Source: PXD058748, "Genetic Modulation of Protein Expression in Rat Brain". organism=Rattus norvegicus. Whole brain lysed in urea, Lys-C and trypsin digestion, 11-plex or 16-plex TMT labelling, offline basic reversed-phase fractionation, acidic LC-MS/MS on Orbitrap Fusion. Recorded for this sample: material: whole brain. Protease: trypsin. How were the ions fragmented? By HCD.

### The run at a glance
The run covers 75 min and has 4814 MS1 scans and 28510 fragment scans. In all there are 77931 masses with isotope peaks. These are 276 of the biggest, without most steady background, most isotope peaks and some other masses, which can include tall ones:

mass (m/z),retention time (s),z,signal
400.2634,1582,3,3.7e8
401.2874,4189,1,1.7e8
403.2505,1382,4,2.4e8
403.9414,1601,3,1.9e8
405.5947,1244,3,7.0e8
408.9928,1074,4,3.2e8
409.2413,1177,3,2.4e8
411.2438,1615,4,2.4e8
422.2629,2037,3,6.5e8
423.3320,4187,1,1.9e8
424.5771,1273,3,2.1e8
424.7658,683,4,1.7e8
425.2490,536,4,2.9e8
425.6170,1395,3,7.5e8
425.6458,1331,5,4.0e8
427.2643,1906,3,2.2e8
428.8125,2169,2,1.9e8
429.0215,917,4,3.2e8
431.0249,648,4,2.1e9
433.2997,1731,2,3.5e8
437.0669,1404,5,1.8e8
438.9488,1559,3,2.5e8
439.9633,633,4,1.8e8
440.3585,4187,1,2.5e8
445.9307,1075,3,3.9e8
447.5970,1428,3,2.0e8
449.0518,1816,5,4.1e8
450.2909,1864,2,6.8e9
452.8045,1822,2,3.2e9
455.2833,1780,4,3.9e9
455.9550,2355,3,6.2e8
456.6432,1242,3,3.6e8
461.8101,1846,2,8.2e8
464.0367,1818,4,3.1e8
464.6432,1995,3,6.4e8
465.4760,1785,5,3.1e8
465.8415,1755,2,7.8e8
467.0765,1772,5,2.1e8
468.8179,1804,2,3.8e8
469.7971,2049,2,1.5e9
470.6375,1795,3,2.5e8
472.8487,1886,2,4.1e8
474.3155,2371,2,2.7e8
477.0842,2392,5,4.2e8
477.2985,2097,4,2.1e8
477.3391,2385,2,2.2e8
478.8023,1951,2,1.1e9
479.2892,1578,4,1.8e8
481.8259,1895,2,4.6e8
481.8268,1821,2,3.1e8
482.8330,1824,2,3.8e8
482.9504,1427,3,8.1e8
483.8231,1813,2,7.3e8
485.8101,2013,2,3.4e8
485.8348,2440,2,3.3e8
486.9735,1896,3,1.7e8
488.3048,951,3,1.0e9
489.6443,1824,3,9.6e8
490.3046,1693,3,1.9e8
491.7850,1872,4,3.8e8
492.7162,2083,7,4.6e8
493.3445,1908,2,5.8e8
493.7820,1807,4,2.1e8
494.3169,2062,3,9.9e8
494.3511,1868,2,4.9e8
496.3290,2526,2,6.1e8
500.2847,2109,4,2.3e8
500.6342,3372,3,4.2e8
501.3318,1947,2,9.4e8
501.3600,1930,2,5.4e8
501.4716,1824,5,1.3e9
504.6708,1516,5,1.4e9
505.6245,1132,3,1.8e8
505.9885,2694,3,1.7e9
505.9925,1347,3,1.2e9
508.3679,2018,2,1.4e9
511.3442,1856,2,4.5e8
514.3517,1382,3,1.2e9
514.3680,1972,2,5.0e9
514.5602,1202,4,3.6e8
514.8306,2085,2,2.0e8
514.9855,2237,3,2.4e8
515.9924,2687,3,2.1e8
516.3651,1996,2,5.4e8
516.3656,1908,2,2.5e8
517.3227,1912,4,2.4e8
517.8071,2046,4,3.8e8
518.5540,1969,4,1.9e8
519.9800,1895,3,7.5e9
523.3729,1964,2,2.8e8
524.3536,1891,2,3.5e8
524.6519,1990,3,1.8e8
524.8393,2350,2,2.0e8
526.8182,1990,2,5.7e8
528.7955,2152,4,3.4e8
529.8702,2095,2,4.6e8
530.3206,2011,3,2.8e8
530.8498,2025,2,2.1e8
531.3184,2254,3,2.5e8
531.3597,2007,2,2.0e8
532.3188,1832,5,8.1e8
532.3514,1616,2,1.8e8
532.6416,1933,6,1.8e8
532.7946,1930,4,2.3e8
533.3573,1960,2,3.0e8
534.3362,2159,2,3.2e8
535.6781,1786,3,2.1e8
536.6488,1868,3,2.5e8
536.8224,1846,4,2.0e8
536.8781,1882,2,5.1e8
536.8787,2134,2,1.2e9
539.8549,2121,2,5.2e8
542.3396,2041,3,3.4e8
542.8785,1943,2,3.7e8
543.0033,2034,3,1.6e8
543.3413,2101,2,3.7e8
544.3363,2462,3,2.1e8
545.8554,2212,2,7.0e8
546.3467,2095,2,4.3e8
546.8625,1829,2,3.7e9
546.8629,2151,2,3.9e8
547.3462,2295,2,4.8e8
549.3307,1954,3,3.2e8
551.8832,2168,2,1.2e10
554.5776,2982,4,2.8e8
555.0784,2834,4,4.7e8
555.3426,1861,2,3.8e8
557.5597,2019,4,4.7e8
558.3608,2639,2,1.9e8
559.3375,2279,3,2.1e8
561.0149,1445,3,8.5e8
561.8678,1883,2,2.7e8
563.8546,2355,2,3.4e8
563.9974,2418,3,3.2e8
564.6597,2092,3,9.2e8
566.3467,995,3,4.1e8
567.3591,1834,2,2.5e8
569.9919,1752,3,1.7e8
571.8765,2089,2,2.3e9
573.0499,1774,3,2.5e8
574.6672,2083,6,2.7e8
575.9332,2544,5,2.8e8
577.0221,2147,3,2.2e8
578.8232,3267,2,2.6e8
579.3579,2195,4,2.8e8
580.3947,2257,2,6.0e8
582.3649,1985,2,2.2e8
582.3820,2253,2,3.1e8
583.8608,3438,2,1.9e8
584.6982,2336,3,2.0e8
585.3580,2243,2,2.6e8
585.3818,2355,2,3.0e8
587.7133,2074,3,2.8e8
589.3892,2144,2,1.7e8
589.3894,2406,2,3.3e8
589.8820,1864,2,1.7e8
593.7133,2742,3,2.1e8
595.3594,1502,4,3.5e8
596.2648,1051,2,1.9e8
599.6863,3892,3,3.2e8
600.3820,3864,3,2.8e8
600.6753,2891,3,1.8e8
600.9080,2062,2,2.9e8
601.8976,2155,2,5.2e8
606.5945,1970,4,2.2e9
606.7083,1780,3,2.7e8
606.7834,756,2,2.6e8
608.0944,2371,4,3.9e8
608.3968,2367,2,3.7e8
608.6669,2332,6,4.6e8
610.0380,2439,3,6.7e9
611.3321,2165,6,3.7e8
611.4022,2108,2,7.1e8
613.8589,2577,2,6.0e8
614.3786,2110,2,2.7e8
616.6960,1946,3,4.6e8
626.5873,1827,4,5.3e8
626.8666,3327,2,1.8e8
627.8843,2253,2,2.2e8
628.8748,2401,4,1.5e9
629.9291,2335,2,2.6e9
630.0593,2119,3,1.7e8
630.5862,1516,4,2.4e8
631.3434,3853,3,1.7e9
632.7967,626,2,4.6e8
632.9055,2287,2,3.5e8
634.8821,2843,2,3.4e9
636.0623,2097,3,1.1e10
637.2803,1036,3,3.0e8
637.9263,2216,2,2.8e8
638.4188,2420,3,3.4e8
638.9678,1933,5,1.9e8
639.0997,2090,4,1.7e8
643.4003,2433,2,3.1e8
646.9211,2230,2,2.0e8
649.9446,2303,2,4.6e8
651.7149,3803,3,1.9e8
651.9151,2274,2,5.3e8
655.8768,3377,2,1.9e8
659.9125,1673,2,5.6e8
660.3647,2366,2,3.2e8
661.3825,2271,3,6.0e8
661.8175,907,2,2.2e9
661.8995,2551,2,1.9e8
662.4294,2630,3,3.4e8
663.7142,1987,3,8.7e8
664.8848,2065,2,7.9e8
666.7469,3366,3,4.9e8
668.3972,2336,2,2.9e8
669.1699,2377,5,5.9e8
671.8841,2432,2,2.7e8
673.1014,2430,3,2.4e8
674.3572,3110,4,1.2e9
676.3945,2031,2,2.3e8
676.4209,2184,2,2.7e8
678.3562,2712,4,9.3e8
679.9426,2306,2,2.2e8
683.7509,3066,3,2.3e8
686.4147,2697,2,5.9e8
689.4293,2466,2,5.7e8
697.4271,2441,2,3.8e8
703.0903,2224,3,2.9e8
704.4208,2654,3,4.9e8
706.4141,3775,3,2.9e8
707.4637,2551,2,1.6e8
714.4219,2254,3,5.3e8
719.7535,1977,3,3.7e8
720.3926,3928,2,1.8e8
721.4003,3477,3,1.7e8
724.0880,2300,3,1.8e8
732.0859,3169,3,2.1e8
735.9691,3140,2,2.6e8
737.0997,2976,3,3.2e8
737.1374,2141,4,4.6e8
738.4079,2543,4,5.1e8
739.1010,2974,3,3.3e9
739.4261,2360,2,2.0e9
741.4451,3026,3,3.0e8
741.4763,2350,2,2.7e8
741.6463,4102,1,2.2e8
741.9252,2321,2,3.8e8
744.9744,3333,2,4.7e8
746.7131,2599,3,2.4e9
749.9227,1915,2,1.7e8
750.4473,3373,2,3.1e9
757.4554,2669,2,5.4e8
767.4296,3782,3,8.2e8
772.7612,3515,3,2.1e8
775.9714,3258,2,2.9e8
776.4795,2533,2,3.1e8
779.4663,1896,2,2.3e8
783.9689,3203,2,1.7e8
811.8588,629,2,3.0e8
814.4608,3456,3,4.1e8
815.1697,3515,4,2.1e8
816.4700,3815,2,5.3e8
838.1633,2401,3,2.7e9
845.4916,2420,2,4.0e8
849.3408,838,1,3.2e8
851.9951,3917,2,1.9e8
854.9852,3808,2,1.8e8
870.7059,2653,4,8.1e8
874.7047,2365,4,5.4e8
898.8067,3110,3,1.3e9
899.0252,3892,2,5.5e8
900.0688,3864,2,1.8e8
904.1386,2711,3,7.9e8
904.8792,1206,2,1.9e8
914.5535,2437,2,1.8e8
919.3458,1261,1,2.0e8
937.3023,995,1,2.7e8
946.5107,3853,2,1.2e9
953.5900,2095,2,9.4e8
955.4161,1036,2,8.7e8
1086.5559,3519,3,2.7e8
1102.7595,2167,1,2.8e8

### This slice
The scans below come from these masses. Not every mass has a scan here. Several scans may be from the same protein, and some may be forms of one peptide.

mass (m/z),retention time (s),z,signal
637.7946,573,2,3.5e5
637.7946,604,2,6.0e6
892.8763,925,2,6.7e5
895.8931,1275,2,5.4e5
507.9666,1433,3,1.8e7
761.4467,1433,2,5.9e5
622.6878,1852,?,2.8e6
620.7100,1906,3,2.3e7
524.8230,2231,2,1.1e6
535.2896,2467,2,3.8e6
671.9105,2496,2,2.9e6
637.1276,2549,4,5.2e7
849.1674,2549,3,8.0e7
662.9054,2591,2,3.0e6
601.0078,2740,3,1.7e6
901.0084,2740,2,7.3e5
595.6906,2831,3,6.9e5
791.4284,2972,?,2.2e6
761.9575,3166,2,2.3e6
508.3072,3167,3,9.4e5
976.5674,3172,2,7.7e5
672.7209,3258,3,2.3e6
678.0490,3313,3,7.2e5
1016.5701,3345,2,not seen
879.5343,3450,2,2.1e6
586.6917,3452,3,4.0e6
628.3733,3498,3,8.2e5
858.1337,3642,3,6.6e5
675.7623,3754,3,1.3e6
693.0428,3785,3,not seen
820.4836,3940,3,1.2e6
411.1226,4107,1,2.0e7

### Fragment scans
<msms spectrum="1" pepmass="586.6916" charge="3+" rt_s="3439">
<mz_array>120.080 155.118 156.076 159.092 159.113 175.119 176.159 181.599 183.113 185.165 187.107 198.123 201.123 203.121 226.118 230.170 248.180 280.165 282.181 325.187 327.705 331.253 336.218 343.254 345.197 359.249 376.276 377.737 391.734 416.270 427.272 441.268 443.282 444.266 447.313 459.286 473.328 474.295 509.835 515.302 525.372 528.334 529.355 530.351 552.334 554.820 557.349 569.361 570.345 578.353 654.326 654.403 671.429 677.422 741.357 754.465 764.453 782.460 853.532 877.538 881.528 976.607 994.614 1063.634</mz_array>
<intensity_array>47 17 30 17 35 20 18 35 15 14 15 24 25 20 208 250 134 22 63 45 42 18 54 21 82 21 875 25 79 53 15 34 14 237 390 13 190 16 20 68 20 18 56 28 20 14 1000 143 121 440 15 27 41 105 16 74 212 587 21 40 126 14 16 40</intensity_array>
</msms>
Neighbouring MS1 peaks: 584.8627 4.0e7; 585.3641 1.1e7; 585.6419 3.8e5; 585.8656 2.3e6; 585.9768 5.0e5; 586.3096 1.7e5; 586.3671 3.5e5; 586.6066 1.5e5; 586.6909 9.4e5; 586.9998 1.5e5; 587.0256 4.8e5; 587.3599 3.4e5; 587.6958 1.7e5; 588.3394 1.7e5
Candidate: [+229.1629]-DVLPQVLSVMAK[+229.1629]
Match confidence: firm
Ion assignments:
159.113 internal SV-CO
183.113 internal LS-H2O
187.107 internal SV
198.123 internal PQ-CO
201.123 internal LS
226.118 internal PQ
230.170 intact tag
325.187 internal PQV
345.197 b1
359.249 y1-NH3
376.276 y1
416.270 a2
444.266 b2
447.313 y2
529.355 a3
557.349 b3
578.353 y3
654.403 b4
677.422 y4
754.465 a5
764.453 y5
782.460 b5
853.532 a6
877.538 y6
881.528 b6
976.607 y7
994.614 b7
1063.634 b8-H2O

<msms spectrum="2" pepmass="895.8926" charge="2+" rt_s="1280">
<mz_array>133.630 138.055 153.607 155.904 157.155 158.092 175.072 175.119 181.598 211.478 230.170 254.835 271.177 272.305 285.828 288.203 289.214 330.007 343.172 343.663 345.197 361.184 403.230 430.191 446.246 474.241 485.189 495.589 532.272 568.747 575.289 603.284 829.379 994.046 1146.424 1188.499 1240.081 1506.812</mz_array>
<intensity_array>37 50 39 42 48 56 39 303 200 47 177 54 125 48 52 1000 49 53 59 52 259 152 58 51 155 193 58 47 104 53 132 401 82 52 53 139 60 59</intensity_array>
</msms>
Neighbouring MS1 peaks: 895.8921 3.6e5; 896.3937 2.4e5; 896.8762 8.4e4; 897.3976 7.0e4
Candidate: [+229.1629]-DEEPEEEGDEDLR
Match confidence: firm
Ion assignments:
158.092 y1-NH3
175.119 y1
230.170 intact tag
271.177 y2-NH3
288.203 y2
343.663 y6-H2O++
345.197 b1
403.230 y3
446.246 a2
474.241 b2
485.189 internal EEPE
532.272 y4
575.289 a3
603.284 b3
829.379 b5
1188.499 y10

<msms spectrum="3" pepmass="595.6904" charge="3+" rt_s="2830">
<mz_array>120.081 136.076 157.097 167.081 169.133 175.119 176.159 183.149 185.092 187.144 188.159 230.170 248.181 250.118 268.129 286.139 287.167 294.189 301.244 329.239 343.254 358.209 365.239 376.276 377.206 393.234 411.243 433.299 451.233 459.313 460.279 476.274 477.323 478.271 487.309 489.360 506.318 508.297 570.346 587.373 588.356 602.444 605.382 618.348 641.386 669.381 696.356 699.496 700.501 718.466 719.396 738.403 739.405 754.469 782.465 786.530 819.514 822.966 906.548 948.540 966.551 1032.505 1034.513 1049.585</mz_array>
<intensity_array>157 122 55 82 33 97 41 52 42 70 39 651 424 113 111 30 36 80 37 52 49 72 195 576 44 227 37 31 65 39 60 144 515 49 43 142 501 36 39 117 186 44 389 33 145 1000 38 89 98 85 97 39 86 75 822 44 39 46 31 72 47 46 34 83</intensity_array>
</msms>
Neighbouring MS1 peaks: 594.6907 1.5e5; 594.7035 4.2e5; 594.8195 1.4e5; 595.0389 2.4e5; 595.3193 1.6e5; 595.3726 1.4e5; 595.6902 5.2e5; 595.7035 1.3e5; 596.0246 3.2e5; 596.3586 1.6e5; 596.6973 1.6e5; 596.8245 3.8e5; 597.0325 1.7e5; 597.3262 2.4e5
Candidate: [+229.1629]-YLYLPSTLQTK[+229.1629]
Match confidence: firm
Ion assignments:
136.076 immonium Y
157.097 internal PS-CO
167.081 internal PS-H2O
185.092 internal PS
230.170 intact tag
268.129 internal PST-H2O
286.139 internal PST
294.189 y3-H2O++
365.239 a1
376.276 y1
393.234 b1
459.313 y2-H2O
477.323 y2
506.318 b2
587.373 y3-H2O
588.356 y3-NH3
605.382 y3
641.386 a3
669.381 b3
718.466 y4
754.469 a4
782.465 b4
819.514 y5
906.548 y6
948.540 b6-H2O
966.551 b6
1049.585 b7-H2O

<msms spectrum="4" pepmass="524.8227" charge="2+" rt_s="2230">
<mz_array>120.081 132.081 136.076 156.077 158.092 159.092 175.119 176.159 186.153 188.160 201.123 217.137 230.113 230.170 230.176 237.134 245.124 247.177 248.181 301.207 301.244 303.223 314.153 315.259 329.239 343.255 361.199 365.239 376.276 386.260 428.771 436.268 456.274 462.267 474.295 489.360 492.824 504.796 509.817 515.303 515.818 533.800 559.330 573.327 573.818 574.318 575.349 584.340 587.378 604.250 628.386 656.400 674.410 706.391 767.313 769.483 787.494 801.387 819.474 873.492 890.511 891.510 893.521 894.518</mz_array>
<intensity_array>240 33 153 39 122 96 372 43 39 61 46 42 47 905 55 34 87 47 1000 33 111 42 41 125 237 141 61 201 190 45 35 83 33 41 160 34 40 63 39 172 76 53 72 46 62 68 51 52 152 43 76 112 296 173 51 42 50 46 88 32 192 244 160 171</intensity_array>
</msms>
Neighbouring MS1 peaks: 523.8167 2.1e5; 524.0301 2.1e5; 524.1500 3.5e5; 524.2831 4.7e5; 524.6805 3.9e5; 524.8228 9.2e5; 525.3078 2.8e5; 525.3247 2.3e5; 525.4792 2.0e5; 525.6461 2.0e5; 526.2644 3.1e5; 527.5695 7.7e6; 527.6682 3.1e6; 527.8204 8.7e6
Candidate: [+229.1629]-IMLSLSR
Match confidence: firm
Ion assignments:
158.092 y1-NH3
175.119 y1
230.170 intact tag
245.124 y2-NH3
315.259 a1
343.255 b1
462.267 y4
474.295 b2
515.818 precursor-H2O++
575.349 y5
587.378 b3
656.400 b4-H2O
674.410 b4
706.391 y6
769.483 b5-H2O
787.494 b5

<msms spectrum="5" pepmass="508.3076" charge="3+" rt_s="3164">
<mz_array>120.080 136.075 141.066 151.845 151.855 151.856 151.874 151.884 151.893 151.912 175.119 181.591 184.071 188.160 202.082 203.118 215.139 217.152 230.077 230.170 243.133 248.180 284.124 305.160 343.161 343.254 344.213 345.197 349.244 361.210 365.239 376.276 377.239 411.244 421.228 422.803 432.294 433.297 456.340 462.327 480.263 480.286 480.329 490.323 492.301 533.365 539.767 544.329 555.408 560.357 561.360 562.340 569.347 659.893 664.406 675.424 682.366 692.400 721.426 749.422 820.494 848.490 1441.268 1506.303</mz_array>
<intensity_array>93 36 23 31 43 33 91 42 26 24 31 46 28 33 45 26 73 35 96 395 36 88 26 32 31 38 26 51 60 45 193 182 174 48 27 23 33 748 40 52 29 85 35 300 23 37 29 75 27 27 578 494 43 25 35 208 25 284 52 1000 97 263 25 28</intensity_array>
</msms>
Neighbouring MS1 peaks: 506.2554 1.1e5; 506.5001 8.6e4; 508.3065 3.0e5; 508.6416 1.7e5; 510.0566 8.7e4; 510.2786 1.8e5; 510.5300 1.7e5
Candidate: [+229.1629]-FLAMGVLEGK[+229.1629]
Match confidence: firm
Ion assignments:
120.080 immonium F
215.139 internal LE-CO
217.152 y2++
230.170 intact tag
243.133 internal LE
349.244 a1
376.276 y1
377.239 b1
433.297 y2
462.327 a2
490.323 b2
533.365 a3
544.329 y3-H2O
561.360 b3
562.340 y3
664.406 a4
675.424 y4
692.400 b4
721.426 a5
749.422 b5
820.494 a6
848.490 b6

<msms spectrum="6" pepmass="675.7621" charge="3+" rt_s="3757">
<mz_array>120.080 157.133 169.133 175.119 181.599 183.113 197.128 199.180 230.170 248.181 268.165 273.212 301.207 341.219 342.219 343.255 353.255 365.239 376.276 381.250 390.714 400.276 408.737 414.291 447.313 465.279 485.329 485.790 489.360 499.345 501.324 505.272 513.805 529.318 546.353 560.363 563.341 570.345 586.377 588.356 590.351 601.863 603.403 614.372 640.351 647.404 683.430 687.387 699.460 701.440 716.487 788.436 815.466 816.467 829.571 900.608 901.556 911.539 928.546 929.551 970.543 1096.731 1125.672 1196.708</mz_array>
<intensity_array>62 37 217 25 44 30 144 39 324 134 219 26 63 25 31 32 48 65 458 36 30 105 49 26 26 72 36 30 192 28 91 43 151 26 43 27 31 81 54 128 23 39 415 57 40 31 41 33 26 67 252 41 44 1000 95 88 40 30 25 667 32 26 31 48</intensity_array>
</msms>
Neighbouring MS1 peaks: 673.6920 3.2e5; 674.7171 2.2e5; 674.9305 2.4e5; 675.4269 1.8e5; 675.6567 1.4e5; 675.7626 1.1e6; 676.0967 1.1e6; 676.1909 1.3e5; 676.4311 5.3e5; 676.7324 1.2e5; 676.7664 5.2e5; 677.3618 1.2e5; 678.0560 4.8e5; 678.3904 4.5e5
Candidate: [+229.1629]-AVTSLDLPVAIINLK[+229.1629]
Match confidence: firm
Ion assignments:
169.133 internal PV-CO
197.128 internal PV
230.170 intact tag
268.165 internal PVA
273.212 a1
301.207 b1
341.219 internal IIN
376.276 y1
381.250 internal LPVA
400.276 b2
489.360 y2
501.324 b3
560.363 a4
570.345 b4-H2O
586.377 y3-NH3
588.356 b4
603.403 y3
683.430 b5-H2O
699.460 y4-NH3
701.440 b5
716.487 y4
816.467 b6
829.571 y5
900.608 y6
901.556 a7
911.539 b7-H2O
929.551 b7
1096.731 y8
1125.672 b9
1196.708 b10

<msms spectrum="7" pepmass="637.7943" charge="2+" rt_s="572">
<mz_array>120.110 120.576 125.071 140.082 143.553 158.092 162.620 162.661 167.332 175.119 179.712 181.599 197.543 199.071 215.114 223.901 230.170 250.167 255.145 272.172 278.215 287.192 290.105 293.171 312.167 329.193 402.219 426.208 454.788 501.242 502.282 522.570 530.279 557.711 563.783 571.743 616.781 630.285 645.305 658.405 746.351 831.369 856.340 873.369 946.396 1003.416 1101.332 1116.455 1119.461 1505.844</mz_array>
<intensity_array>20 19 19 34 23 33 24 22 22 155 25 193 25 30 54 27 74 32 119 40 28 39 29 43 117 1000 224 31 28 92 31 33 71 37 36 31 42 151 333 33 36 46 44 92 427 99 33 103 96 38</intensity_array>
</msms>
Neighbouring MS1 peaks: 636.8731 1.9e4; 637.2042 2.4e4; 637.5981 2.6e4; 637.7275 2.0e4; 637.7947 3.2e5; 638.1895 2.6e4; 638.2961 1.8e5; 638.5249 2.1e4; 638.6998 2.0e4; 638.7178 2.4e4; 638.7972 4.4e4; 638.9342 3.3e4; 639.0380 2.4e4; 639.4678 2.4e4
Candidate: [+229.1629]-GDQDEGDGPR
Match confidence: firm
Ion assignments:
158.092 y1-NH3
175.119 y1
230.170 intact tag
255.145 y2-NH3
272.172 y2
287.192 b1
312.167 y3-NH3
329.193 y3
402.219 b2
426.208 y4-H2O
501.242 y5
502.282 a3
530.279 b3
630.285 y6
645.305 b4
831.369 b6
856.340 y8-NH3
873.369 y8
946.396 b7
1003.416 b8

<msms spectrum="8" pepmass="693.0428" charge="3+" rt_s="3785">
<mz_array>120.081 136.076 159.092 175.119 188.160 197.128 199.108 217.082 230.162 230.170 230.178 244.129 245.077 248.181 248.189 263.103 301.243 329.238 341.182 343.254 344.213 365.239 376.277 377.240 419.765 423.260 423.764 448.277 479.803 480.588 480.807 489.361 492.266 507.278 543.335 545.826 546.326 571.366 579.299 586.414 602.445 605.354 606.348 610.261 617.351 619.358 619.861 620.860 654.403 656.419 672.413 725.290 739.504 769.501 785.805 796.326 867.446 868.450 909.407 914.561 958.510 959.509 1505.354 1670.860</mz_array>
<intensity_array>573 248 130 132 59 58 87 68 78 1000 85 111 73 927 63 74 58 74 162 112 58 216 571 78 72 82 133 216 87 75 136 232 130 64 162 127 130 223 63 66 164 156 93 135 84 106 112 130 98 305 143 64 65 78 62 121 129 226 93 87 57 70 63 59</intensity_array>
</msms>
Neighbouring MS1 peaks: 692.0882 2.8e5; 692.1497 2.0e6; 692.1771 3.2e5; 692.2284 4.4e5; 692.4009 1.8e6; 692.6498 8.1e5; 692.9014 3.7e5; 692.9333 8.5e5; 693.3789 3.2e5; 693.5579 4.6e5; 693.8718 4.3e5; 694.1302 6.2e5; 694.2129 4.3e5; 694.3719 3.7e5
Candidate: [+229.1629]-LEAIISGAALLADSSC[+57.0215]TR
Match confidence: good
Ion assignments:
175.119 y1
230.170 intact tag
343.254 b1
543.335 b3
610.261 y5
656.419 b4
725.290 y6
769.501 b5
796.326 y7
909.407 y8
Further peaks fit a co-eluting peptide: [+229.1629]-FDLFDFC[+57.0215]YHLLK[+229.1629]/3 at m/z 692.71, with y1 376.277, y2 489.361, b2 492.266, y3 602.445, b3 605.354, y4 739.504, b5 867.446

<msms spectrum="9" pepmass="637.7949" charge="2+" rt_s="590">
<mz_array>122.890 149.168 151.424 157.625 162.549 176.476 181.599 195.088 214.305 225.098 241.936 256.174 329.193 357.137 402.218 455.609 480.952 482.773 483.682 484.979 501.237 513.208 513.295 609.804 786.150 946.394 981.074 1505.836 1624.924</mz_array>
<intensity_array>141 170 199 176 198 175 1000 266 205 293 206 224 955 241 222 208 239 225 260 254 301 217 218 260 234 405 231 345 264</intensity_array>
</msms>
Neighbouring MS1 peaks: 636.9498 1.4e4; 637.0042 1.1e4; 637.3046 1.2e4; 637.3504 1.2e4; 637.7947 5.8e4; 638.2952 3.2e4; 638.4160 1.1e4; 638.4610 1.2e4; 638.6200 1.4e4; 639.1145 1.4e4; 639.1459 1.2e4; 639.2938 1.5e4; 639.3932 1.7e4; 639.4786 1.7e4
Same precursor as scan 7 and at about the same time. Recurring here: that scan's b2, b7, y3 and y5.
Candidate: [+229.1629]-GDQDEGDGPR
Match confidence: good
Ion assignments:
329.193 y3
402.218 b2
501.237 y5
946.394 b7

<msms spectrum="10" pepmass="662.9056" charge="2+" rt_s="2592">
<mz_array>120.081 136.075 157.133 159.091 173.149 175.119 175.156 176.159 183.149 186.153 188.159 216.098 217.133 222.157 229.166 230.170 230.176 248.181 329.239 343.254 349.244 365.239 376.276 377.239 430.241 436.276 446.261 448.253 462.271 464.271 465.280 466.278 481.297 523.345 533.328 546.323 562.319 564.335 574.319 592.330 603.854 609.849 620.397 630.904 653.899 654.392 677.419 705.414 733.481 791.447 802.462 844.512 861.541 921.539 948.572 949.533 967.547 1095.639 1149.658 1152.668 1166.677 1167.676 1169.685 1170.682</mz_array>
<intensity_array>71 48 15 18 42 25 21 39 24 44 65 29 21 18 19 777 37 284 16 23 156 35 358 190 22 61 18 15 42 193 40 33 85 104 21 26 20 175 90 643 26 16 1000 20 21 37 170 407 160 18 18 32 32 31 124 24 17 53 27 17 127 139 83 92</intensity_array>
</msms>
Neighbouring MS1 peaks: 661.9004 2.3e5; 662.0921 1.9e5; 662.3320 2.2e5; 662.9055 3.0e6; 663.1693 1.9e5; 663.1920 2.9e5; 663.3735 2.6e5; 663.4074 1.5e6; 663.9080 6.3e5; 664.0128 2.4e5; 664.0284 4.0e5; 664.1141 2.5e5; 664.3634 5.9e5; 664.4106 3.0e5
Candidate: [+229.1629]-FSQLPFK[+229.1629]
Match confidence: firm
Ion assignments:
120.081 immonium F
216.098 internal SQ
230.170 intact tag
349.244 a1
376.276 y1
377.239 b1
436.276 a2
446.261 b2-H2O
464.271 b2
466.278 y6-NH3++
523.345 y2
564.335 a3
574.319 b3-H2O
592.330 b3
620.397 y3
653.899 precursor-H2O++
654.392 precursor-NH3++
677.419 a4
705.414 b4
733.481 y4
802.462 b5
844.512 y5-NH3
861.541 y5
921.539 a6
948.572 y6
949.533 b6

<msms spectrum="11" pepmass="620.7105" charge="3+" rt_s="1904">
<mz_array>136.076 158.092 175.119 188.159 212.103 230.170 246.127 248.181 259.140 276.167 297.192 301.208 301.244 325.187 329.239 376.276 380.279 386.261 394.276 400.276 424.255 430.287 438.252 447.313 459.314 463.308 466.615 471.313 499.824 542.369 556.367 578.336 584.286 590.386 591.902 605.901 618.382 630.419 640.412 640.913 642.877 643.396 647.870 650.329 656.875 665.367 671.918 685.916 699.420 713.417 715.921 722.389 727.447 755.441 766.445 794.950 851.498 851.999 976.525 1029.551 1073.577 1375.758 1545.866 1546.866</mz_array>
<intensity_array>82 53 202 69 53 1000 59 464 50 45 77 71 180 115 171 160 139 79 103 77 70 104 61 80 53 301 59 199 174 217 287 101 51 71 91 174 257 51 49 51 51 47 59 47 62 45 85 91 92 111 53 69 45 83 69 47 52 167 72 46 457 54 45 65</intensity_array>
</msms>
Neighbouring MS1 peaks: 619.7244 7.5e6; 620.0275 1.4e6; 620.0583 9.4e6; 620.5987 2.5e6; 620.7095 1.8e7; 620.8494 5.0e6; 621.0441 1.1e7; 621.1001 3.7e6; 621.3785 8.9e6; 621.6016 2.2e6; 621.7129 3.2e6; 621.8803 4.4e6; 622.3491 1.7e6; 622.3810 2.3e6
Candidate: [+229.1629]-VTK[+229.1629]PGGLVC[+57.0215]LTTR
Match confidence: firm
Ion assignments:
158.092 y1-NH3
175.119 y1
212.103 internal PGG
230.170 intact tag
259.140 y2-NH3
276.167 y2
301.244 a1
325.187 internal PGGL
329.239 b1
394.276 b3++
424.255 internal PGGLV
430.287 b2
471.313 b5++
499.824 b6++
556.367 b7++
584.286 internal PGGLVC[+57.0215]
605.901 b8++
650.329 y5
685.916 b9++
715.921 y11++
766.445 y12++
976.525 y9
1073.577 y10

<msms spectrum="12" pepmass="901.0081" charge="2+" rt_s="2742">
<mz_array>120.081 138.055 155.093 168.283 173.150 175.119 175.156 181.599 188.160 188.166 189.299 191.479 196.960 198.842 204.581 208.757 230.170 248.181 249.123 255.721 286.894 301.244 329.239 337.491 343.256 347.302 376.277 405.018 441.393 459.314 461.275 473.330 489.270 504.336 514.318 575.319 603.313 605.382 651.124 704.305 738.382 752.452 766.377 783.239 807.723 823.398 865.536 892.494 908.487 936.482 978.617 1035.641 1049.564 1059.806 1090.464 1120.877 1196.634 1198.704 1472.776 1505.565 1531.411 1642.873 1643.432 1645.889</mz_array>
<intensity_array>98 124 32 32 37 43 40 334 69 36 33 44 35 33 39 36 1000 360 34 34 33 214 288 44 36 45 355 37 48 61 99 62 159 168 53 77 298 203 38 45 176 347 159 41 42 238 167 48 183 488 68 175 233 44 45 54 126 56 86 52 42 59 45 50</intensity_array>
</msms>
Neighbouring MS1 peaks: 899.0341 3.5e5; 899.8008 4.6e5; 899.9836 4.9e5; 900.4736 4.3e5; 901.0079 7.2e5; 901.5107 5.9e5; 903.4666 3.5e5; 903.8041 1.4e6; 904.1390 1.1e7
Candidate: [+229.1629]-VC[+57.0215]NYGLIFTQK[+229.1629]
Match confidence: firm
Ion assignments:
120.081 immonium F
230.170 intact tag
249.123 internal FT
301.244 a1
329.239 b1
376.277 y1
461.275 a2
489.270 b2
504.336 y2
575.319 a3
603.313 b3
605.382 y3
738.382 a4
752.452 y4
766.377 b4
823.398 b5
865.536 y5
892.494 precursor-NH3++
908.487 a6
936.482 b6
978.617 y6
1035.641 y7
1049.564 b7
1196.634 b8
1198.704 y8
1472.776 y10

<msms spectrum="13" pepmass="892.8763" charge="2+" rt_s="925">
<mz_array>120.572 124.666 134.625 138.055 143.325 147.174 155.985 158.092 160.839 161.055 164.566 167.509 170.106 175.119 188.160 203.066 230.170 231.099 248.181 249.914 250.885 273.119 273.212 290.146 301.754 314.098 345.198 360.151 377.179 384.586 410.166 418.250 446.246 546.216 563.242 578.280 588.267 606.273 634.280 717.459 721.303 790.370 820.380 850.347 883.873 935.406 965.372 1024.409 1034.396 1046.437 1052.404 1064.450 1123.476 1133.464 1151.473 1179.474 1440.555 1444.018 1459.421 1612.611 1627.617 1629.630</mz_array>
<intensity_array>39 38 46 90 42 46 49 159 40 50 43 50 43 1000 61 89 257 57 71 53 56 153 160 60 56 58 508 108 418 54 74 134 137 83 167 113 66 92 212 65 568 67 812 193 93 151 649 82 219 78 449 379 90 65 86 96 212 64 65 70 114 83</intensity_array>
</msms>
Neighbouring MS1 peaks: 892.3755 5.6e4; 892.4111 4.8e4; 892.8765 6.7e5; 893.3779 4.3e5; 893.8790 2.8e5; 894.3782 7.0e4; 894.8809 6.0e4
Candidate: [+229.1629]-DTC[+57.0215]DEDSVAGESDR
Match confidence: firm
Ion assignments:
158.092 y1-NH3
175.119 y1
203.066 internal DS
230.170 intact tag
273.119 y2-NH3
290.146 y2
345.198 b1
360.151 y3-NH3
377.179 y3
418.250 a2
446.246 b2
546.216 y5-NH3
563.242 y5
578.280 a3
588.267 b3-H2O
606.273 b3
634.280 y6
721.303 b4
820.380 y8
850.347 b5
883.873 precursor-H2O++
935.406 y9
965.372 b6
1024.409 a7
1034.396 b7-H2O
1046.437 y10-H2O
1052.404 b7
1064.450 y10
1123.476 a8
1133.464 b8-H2O
1151.473 b8
1179.474 y11
1440.555 y13

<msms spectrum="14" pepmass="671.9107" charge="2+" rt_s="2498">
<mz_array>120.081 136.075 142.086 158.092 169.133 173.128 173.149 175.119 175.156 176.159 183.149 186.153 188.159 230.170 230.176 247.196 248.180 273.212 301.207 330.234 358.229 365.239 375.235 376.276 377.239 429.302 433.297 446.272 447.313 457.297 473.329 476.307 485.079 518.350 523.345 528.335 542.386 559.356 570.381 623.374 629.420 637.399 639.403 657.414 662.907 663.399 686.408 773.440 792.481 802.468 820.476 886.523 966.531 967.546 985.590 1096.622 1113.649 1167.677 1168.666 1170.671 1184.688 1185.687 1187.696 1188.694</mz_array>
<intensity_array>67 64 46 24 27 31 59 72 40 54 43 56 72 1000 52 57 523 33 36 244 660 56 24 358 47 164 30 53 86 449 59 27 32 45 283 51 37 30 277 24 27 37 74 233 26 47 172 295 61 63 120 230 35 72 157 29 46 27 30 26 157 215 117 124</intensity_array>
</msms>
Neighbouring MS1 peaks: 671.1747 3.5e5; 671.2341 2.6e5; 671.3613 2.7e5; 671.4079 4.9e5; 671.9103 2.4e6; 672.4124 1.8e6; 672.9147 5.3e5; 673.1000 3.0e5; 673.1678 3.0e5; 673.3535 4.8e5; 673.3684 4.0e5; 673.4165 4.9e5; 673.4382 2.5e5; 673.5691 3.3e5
Candidate: [+229.1629]-QVLSYFK[+229.1629]
Match confidence: firm
Ion assignments:
120.081 immonium F
136.075 immonium Y
230.170 intact tag
330.234 a1
358.229 b1
376.276 y1
429.302 a2
457.297 b2
523.345 y2
542.386 a3
570.381 b3
629.420 a4
639.403 b4-H2O
657.414 b4
662.907 precursor-H2O++
663.399 precursor-NH3++
686.408 y3
773.440 y4
792.481 a5
802.468 b5-H2O
820.476 b5
886.523 y5
967.546 b6
985.590 y6

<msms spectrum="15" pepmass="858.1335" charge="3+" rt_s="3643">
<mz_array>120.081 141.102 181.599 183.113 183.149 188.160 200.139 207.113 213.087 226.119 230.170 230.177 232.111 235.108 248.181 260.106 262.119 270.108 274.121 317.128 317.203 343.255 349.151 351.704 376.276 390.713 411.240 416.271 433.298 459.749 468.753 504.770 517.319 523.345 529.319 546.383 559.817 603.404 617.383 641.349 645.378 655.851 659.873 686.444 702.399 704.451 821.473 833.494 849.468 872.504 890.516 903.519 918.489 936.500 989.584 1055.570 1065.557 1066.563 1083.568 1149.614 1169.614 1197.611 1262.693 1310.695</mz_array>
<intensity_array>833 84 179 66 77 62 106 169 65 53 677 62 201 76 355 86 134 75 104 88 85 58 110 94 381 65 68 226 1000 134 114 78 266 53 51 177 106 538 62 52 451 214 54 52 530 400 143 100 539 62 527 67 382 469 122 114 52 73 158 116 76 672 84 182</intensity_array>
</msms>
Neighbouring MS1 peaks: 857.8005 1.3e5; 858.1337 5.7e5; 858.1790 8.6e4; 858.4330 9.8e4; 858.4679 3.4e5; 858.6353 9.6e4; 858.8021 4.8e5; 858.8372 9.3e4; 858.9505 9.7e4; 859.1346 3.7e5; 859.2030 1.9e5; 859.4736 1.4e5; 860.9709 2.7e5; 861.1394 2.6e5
Candidate: [+229.1629]-SVTQGFSFNILC[+57.0215]VGETGIGK[+229.1629]
Match confidence: firm
Ion assignments:
120.081 immonium F
207.113 internal FS-CO
230.170 intact tag
232.111 internal C[+57.0215]V-CO
235.108 internal FS
260.106 internal C[+57.0215]V
262.119 internal FN
274.121 internal LC[+57.0215]
317.128 internal C[+57.0215]VG
317.203 b1
349.151 internal SFN
376.276 y1
416.271 b2
433.298 y2
517.319 b3
546.383 y3
603.404 y4
617.383 a4
645.378 b4
686.444 y5-H2O
702.399 b5
704.451 y5
821.473 a6
833.494 y6
849.468 b6
872.504 y7-H2O
890.516 y7
918.489 b7-H2O
936.500 b7
989.584 y8
1055.570 a8
1065.557 b8-H2O
1083.568 b8
1149.614 y9
1169.614 a9
1197.611 b9
1262.693 y10
1310.695 b10

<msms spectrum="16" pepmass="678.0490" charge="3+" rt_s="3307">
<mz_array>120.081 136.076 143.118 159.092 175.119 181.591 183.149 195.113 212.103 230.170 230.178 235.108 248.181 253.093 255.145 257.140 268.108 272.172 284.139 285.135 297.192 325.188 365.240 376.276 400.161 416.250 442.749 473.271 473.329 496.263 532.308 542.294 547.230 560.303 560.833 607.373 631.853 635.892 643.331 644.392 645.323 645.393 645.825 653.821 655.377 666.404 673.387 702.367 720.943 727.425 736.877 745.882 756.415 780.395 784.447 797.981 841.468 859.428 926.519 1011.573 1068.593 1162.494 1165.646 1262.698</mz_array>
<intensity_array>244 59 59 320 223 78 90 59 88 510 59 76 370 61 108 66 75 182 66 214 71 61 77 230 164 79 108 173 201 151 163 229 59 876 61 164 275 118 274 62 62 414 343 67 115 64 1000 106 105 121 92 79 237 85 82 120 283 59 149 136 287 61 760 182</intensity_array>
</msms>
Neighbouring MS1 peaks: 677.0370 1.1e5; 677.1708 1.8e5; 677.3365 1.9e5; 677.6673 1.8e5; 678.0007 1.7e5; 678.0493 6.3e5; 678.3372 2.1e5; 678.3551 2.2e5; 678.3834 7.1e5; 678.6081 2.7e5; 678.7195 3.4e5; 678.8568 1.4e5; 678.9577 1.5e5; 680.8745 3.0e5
Candidate: [+229.1629]-WGSLPPPGGLGGPWVAVR
Match confidence: firm
Ion assignments:
159.092 immonium W
175.119 y1
195.113 internal PP
212.103 internal PGG
230.170 intact tag
284.139 internal PW
325.188 internal PGGL
416.250 b1
473.271 b2
532.308 a3
542.294 b3-H2O
560.303 b3
631.853 y13++
645.393 a4
655.377 b4-H2O
673.387 b4
727.425 y6
784.447 y7
841.468 y8
1011.573 y10
1068.593 y11
1165.646 y12
1262.698 y13

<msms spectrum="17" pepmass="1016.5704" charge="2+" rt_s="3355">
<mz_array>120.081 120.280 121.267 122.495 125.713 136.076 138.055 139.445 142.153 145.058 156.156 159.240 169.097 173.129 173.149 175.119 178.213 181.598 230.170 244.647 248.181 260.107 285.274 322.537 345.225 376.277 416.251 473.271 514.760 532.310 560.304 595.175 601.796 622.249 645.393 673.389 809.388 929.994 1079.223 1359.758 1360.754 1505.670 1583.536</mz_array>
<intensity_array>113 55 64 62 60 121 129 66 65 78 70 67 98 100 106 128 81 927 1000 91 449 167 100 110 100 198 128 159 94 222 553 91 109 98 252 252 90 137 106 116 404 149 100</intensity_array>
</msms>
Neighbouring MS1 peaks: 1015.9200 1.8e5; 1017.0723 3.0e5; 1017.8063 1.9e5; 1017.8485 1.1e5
Same neutral mass as scan 16, at another charge. The peaks in common include scan 16's b1, b2, b3, b4 and y1.
Candidate: [+229.1629]-WGSLPPPGGLGGPWVAVR
Match confidence: good
Ion assignments:
175.119 y1
230.170 intact tag
345.225 y3
416.251 b1
473.271 b2
532.310 a3
560.304 b3
645.393 a4
673.389 b4
1359.758 y14

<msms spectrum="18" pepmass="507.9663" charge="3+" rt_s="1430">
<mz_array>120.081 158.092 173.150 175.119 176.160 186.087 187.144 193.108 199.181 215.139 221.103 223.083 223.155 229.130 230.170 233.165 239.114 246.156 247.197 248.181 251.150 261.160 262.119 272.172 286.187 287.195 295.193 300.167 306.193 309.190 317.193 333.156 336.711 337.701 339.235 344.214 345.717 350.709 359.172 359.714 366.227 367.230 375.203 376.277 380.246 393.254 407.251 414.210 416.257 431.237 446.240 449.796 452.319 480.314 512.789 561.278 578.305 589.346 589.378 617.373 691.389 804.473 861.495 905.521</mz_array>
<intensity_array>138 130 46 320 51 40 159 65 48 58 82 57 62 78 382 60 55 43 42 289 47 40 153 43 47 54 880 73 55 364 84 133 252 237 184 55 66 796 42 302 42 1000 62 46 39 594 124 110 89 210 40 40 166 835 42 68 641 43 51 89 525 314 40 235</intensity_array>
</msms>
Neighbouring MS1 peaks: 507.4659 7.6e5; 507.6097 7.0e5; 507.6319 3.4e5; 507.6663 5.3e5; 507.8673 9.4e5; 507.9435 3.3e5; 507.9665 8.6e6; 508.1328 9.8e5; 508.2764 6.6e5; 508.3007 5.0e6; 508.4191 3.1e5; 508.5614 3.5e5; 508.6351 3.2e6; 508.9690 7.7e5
Candidate: [+229.1629]-HLHTLIFNAAR
Match confidence: firm
Ion assignments:
120.081 immonium F
158.092 y1-NH3
175.119 y1
186.087 internal NA
187.144 internal TL-CO
215.139 internal TL
221.103 internal HT-H2O
223.155 internal LH-CO
229.130 y2-NH3
230.170 intact tag
233.165 internal IF-CO
239.114 internal HT
246.156 y2
251.150 internal LH
261.160 internal IF
262.119 internal FN
300.167 y3-NH3
309.190 b3++
317.193 y3
333.156 internal FNA
339.235 a1
350.709 b4-H2O++
359.714 b4++
367.230 b1
375.203 internal IFN
407.251 b5-H2O++
414.210 y4-NH3
416.257 b5++
431.237 y4
446.240 internal IFNA
452.319 a2
480.314 b2
512.789 y9-H2O++
561.278 y5-NH3
578.305 y5
589.378 a3
617.373 b3
691.389 y6
804.473 y7
905.521 y8

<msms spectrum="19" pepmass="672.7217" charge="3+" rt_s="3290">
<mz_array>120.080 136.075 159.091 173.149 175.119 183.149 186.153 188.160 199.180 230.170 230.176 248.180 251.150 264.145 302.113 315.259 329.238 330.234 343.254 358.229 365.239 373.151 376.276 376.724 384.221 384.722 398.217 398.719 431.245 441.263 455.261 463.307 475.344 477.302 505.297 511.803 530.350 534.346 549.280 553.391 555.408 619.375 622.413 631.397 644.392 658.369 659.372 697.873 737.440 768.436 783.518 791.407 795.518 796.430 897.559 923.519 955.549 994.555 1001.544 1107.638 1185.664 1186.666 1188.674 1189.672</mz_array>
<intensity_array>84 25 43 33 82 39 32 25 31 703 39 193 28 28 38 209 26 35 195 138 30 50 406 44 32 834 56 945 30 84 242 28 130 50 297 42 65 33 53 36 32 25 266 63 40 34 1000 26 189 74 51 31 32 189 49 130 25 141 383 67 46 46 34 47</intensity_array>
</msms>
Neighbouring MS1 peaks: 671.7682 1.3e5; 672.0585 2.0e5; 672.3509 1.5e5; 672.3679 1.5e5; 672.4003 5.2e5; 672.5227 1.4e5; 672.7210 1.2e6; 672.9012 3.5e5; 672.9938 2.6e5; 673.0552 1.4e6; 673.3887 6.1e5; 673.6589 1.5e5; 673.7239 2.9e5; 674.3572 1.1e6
Candidate: [+229.1629]-QFPGHLLAWDFVK[+229.1629]
Match confidence: firm
Ion assignments:
120.080 immonium F
159.091 immonium W
230.170 intact tag
251.150 internal HL
302.113 internal WD
330.234 a1
358.229 b1
373.151 internal AWD
376.276 y1
398.719 b5++
455.261 b6++
475.344 y2
477.302 a2
505.297 b2
511.803 b7++
622.413 y3
659.372 b4
697.873 b10++
737.440 y4
768.436 a5
796.430 b5
923.519 y5
994.555 y6
1107.638 y7
Further peaks fit a co-eluting peptide: [+229.1629]-IPLLEC[+57.0215]LTR/2 at m/z 672.40, with y1 175.119, y4 549.280, b3 553.391, y6 791.407, b5 795.518, b6 955.549, y8 1001.544

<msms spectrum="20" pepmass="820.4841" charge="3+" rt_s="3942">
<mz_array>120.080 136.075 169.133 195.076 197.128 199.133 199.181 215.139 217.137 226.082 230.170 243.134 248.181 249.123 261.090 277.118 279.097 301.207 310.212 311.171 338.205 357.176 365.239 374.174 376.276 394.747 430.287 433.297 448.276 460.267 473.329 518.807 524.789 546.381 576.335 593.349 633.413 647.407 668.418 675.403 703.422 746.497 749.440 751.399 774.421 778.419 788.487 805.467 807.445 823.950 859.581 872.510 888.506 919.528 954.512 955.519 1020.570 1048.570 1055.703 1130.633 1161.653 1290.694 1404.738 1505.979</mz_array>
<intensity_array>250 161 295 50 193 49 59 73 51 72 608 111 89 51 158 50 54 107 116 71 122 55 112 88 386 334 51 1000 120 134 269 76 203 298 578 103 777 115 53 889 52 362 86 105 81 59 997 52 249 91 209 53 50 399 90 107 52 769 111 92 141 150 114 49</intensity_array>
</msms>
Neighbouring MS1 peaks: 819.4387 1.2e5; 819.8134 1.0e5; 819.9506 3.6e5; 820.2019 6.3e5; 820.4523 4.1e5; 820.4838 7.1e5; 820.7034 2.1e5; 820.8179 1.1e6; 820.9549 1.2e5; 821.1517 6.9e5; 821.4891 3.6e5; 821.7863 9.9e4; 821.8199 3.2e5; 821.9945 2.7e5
Candidate: [+229.1629]-AFQVLMELENPVLISLGK[+229.1629]
Match confidence: firm
Ion assignments:
120.080 immonium F
169.133 internal PV-CO
197.128 internal PV
215.139 internal EL-CO
230.170 intact tag
243.134 internal EL
261.090 internal ME
301.207 b1
310.212 internal PVL
311.171 internal NPV
357.176 internal LEN
365.239 y5-NH3++
374.174 internal LME
376.276 y1
433.297 y2
448.276 b2
546.381 y3
576.335 b3
633.413 y4
647.407 a4
675.403 b4
746.497 y5
788.487 b5
859.581 y6
919.528 b6
1020.570 a7
1048.570 b7
1055.703 y8
1161.653 b8
1290.694 b9
1404.738 b10

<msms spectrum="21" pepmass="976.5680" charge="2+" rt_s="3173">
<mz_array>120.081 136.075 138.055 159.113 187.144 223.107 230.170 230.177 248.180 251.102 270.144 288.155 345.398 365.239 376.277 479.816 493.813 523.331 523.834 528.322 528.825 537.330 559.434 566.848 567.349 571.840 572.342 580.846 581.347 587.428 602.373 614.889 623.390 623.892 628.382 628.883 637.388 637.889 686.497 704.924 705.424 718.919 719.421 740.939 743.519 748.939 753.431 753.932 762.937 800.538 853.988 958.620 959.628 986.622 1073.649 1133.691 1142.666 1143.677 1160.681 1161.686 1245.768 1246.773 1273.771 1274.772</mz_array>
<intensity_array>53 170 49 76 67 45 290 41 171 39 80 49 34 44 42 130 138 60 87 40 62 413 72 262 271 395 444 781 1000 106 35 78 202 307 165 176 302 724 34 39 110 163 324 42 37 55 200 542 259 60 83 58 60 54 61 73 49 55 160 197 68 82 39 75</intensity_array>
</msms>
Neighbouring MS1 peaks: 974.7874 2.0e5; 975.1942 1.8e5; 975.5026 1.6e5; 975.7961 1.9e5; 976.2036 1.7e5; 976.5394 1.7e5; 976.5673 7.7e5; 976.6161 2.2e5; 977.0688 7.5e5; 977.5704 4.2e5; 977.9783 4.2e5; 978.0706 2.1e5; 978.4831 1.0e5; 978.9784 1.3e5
Candidate: [+229.1629]-K[+229.1629]VGGWSSIYSVTIP
Match confidence: fair
Ion assignments:
136.075 immonium Y
230.170 intact tag
270.144 internal SSI-H2O
288.155 internal SSI
559.434 a1
571.840 b7-H2O++
572.342 b7-H2O++ isotope
580.846 b7++
581.347 b7++ isotope
587.428 b1
628.382 b8-H2O++
628.883 b8-H2O++ isotope
637.388 b8++
686.497 b2
718.919 b9++
743.519 b3
753.431 b10-H2O++
800.538 b4
853.988 b12-NH3++
958.620 a5
959.628 a5 isotope
986.622 b5
1073.649 b6
1142.666 b7-H2O
1143.677 b7-H2O isotope
1160.681 b7
1161.686 b7 isotope
1245.768 a8
1246.773 a8 isotope
1273.771 b8

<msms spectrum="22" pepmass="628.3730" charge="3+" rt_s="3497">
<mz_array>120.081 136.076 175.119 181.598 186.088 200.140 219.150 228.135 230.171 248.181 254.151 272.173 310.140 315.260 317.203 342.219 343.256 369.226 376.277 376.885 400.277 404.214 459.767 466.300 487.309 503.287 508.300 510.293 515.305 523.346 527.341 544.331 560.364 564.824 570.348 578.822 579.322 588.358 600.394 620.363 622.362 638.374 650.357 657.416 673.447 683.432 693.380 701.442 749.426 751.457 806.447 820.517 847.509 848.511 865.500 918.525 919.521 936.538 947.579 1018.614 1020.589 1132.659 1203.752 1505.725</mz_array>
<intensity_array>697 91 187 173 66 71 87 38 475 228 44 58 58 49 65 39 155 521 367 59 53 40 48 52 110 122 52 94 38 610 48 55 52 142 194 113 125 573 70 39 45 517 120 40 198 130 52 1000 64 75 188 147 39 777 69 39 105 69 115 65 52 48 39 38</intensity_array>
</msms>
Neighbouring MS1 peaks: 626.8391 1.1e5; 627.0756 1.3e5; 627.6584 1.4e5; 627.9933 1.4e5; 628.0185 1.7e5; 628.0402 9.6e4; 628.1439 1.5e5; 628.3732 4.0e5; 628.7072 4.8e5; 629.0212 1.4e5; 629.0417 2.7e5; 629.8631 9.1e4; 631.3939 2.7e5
Candidate: [+229.1629]-LGSTIFVANLDFK[+229.1629]
Match confidence: firm
Ion assignments:
120.081 immonium F
186.088 internal AN
200.140 internal NL-CO
228.135 internal NL
230.171 intact tag
315.260 a1
343.256 b1
376.277 y1
400.277 b2
459.767 y6-H2O++
487.309 b3
523.346 y2
560.364 a4
570.348 b4-H2O
588.358 b4
620.363 y3-H2O
638.374 y3
673.447 a5
683.432 b5-H2O
701.442 b5
751.457 y4
820.517 a6
848.511 b6
865.500 y5
918.525 y6-H2O
919.521 y6-NH3
936.538 y6
947.579 b7
1018.614 b8
1132.659 b9

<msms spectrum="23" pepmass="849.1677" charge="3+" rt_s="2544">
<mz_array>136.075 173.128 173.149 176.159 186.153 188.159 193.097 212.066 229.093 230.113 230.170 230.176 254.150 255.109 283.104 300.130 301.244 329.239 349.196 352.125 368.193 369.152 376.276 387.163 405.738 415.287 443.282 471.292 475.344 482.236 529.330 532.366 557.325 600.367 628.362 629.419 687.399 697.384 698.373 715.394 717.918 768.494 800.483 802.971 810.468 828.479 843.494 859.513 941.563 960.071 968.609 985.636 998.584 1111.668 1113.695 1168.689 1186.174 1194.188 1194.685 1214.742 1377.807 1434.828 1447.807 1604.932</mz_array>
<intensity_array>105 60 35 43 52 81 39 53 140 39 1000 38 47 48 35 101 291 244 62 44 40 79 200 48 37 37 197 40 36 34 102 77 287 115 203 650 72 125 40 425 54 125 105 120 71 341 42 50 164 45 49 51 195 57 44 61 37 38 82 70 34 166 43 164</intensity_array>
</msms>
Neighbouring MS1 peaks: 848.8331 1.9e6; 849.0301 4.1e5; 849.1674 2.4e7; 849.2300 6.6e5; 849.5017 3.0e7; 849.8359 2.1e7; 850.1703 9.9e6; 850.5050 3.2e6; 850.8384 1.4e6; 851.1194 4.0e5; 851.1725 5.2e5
Candidate: [+229.1629]-VNNASLIGLGYTQSLRPGVK[+229.1629]
Match confidence: firm
Ion assignments:
136.075 immonium Y
229.093 internal NN
230.113 internal TQ
230.170 intact tag
254.150 internal PGV
300.130 internal NNA
301.244 a1
329.239 b1
376.276 y1
387.163 internal NNAS
415.287 a2
443.282 b2
475.344 y2
529.330 a3
532.366 y3
557.325 b3
600.367 a4
628.362 b4
629.419 y4
687.399 a5
697.384 b5-H2O
698.373 b5-NH3
715.394 b5
717.918 y11++
768.494 y5-NH3
800.483 a6
802.971 y13++
810.468 b6-H2O
828.479 b6
843.494 precursor-NH3+++
859.513 y14++
941.563 b7
968.609 y7-NH3
985.636 y7
998.584 b8
1111.668 b9
1113.695 y8
1168.689 b10
1214.742 y9
1377.807 y10
1434.828 y11
1604.932 y13

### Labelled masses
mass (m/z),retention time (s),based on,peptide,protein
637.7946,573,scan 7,[+229.1629]-GDQDEGDGPR,Pnma8b
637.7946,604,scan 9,[+229.1629]-GDQDEGDGPR,Pnma8b
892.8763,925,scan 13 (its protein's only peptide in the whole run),[+229.1629]-DTC[+57.0215]DEDSVAGESDR,Bcl11a (rests on one peptide)
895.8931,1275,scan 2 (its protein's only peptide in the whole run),[+229.1629]-DEEPEEEGDEDLR,Vash1 (rests on one peptide)
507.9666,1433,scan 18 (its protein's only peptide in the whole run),[+229.1629]-HLHTLIFNAAR,Nt5dc3 (rests on one peptide)
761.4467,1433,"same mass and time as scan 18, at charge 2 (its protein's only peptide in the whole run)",[+229.1629]-HLHTLIFNAAR,Nt5dc3 (rests on one peptide)
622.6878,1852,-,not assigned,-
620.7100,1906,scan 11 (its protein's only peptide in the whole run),[+229.1629]-VTK[+229.1629]PGGLVC[+57.0215]LTTR,Mettl27 (rests on one peptide)
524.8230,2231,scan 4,[+229.1629]-IMLSLSR,Usp25
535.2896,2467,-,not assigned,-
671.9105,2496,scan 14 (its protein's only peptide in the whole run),[+229.1629]-QVLSYFK[+229.1629],Esam (rests on one peptide)
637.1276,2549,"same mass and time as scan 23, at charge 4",[+229.1629]-VNNASLIGLGYTQSLRPGVK[+229.1629],Vdac3
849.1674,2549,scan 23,[+229.1629]-VNNASLIGLGYTQSLRPGVK[+229.1629],Vdac3
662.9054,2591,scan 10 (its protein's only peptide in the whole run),[+229.1629]-FSQLPFK[+229.1629],N4bp1 (rests on one peptide)
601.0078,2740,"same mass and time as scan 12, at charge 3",[+229.1629]-VC[+57.0215]NYGLIFTQK[+229.1629],Vdac3
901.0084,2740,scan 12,[+229.1629]-VC[+57.0215]NYGLIFTQK[+229.1629],Vdac3
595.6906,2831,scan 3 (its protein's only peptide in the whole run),[+229.1629]-YLYLPSTLQTK[+229.1629],Mmd2 (rests on one peptide)
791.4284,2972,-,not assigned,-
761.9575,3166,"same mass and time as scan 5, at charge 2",[+229.1629]-FLAMGVLEGK[+229.1629],Usp25
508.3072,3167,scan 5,[+229.1629]-FLAMGVLEGK[+229.1629],Usp25
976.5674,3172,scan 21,[+229.1629]-K[+229.1629]VGGWSSIYSVTIP (uncertain),"Septin8, if the peptide is right"
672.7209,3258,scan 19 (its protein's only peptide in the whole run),[+229.1629]-QFPGHLLAWDFVK[+229.1629],Lnpep (rests on one peptide)
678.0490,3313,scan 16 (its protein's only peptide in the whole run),[+229.1629]-WGSLPPPGGLGGPWVAVR,Nat14 (rests on one peptide)
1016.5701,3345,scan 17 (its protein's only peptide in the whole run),[+229.1629]-WGSLPPPGGLGGPWVAVR,Nat14 (rests on one peptide)
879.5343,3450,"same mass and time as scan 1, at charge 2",[+229.1629]-DVLPQVLSVMAK[+229.1629],Pnma8b
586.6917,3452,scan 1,[+229.1629]-DVLPQVLSVMAK[+229.1629],Pnma8b
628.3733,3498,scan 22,[+229.1629]-LGSTIFVANLDFK[+229.1629],Myef2
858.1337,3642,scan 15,[+229.1629]-SVTQGFSFNILC[+57.0215]VGETGIGK[+229.1629],Septin8
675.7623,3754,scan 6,[+229.1629]-AVTSLDLPVAIINLK[+229.1629],Tyw1
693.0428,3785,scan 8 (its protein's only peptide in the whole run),[+229.1629]-LEAIISGAALLADSSC[+57.0215]TR,Ctnna3 (rests on one peptide)
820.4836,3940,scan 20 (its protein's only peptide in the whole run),[+229.1629]-AFQVLMELENPVLISLGK[+229.1629],Lhpp (rests on one peptide)
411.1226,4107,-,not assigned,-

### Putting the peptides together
- Scans 1, 7 and 9: 2 peptides of PNMA family member 8B (Pnma8b, D3ZQN3). These scans cover residues 237-246 and 394-405 of its 667 residues.
- Scans 4 and 5: 2 peptides of Ubiquitin carboxyl-terminal hydrolase 25 (Usp25, A0A8I5ZPF8). These scans cover residues 304-313 and 1113-1119 of its 1125 residues.
- Scans 12 and 23: 2 peptides of Non-selective voltage-gated ion channel VDAC3 (Vdac3, Q9R1Z0). These scans cover residues 64-74 and 237-256 of its 283 residues.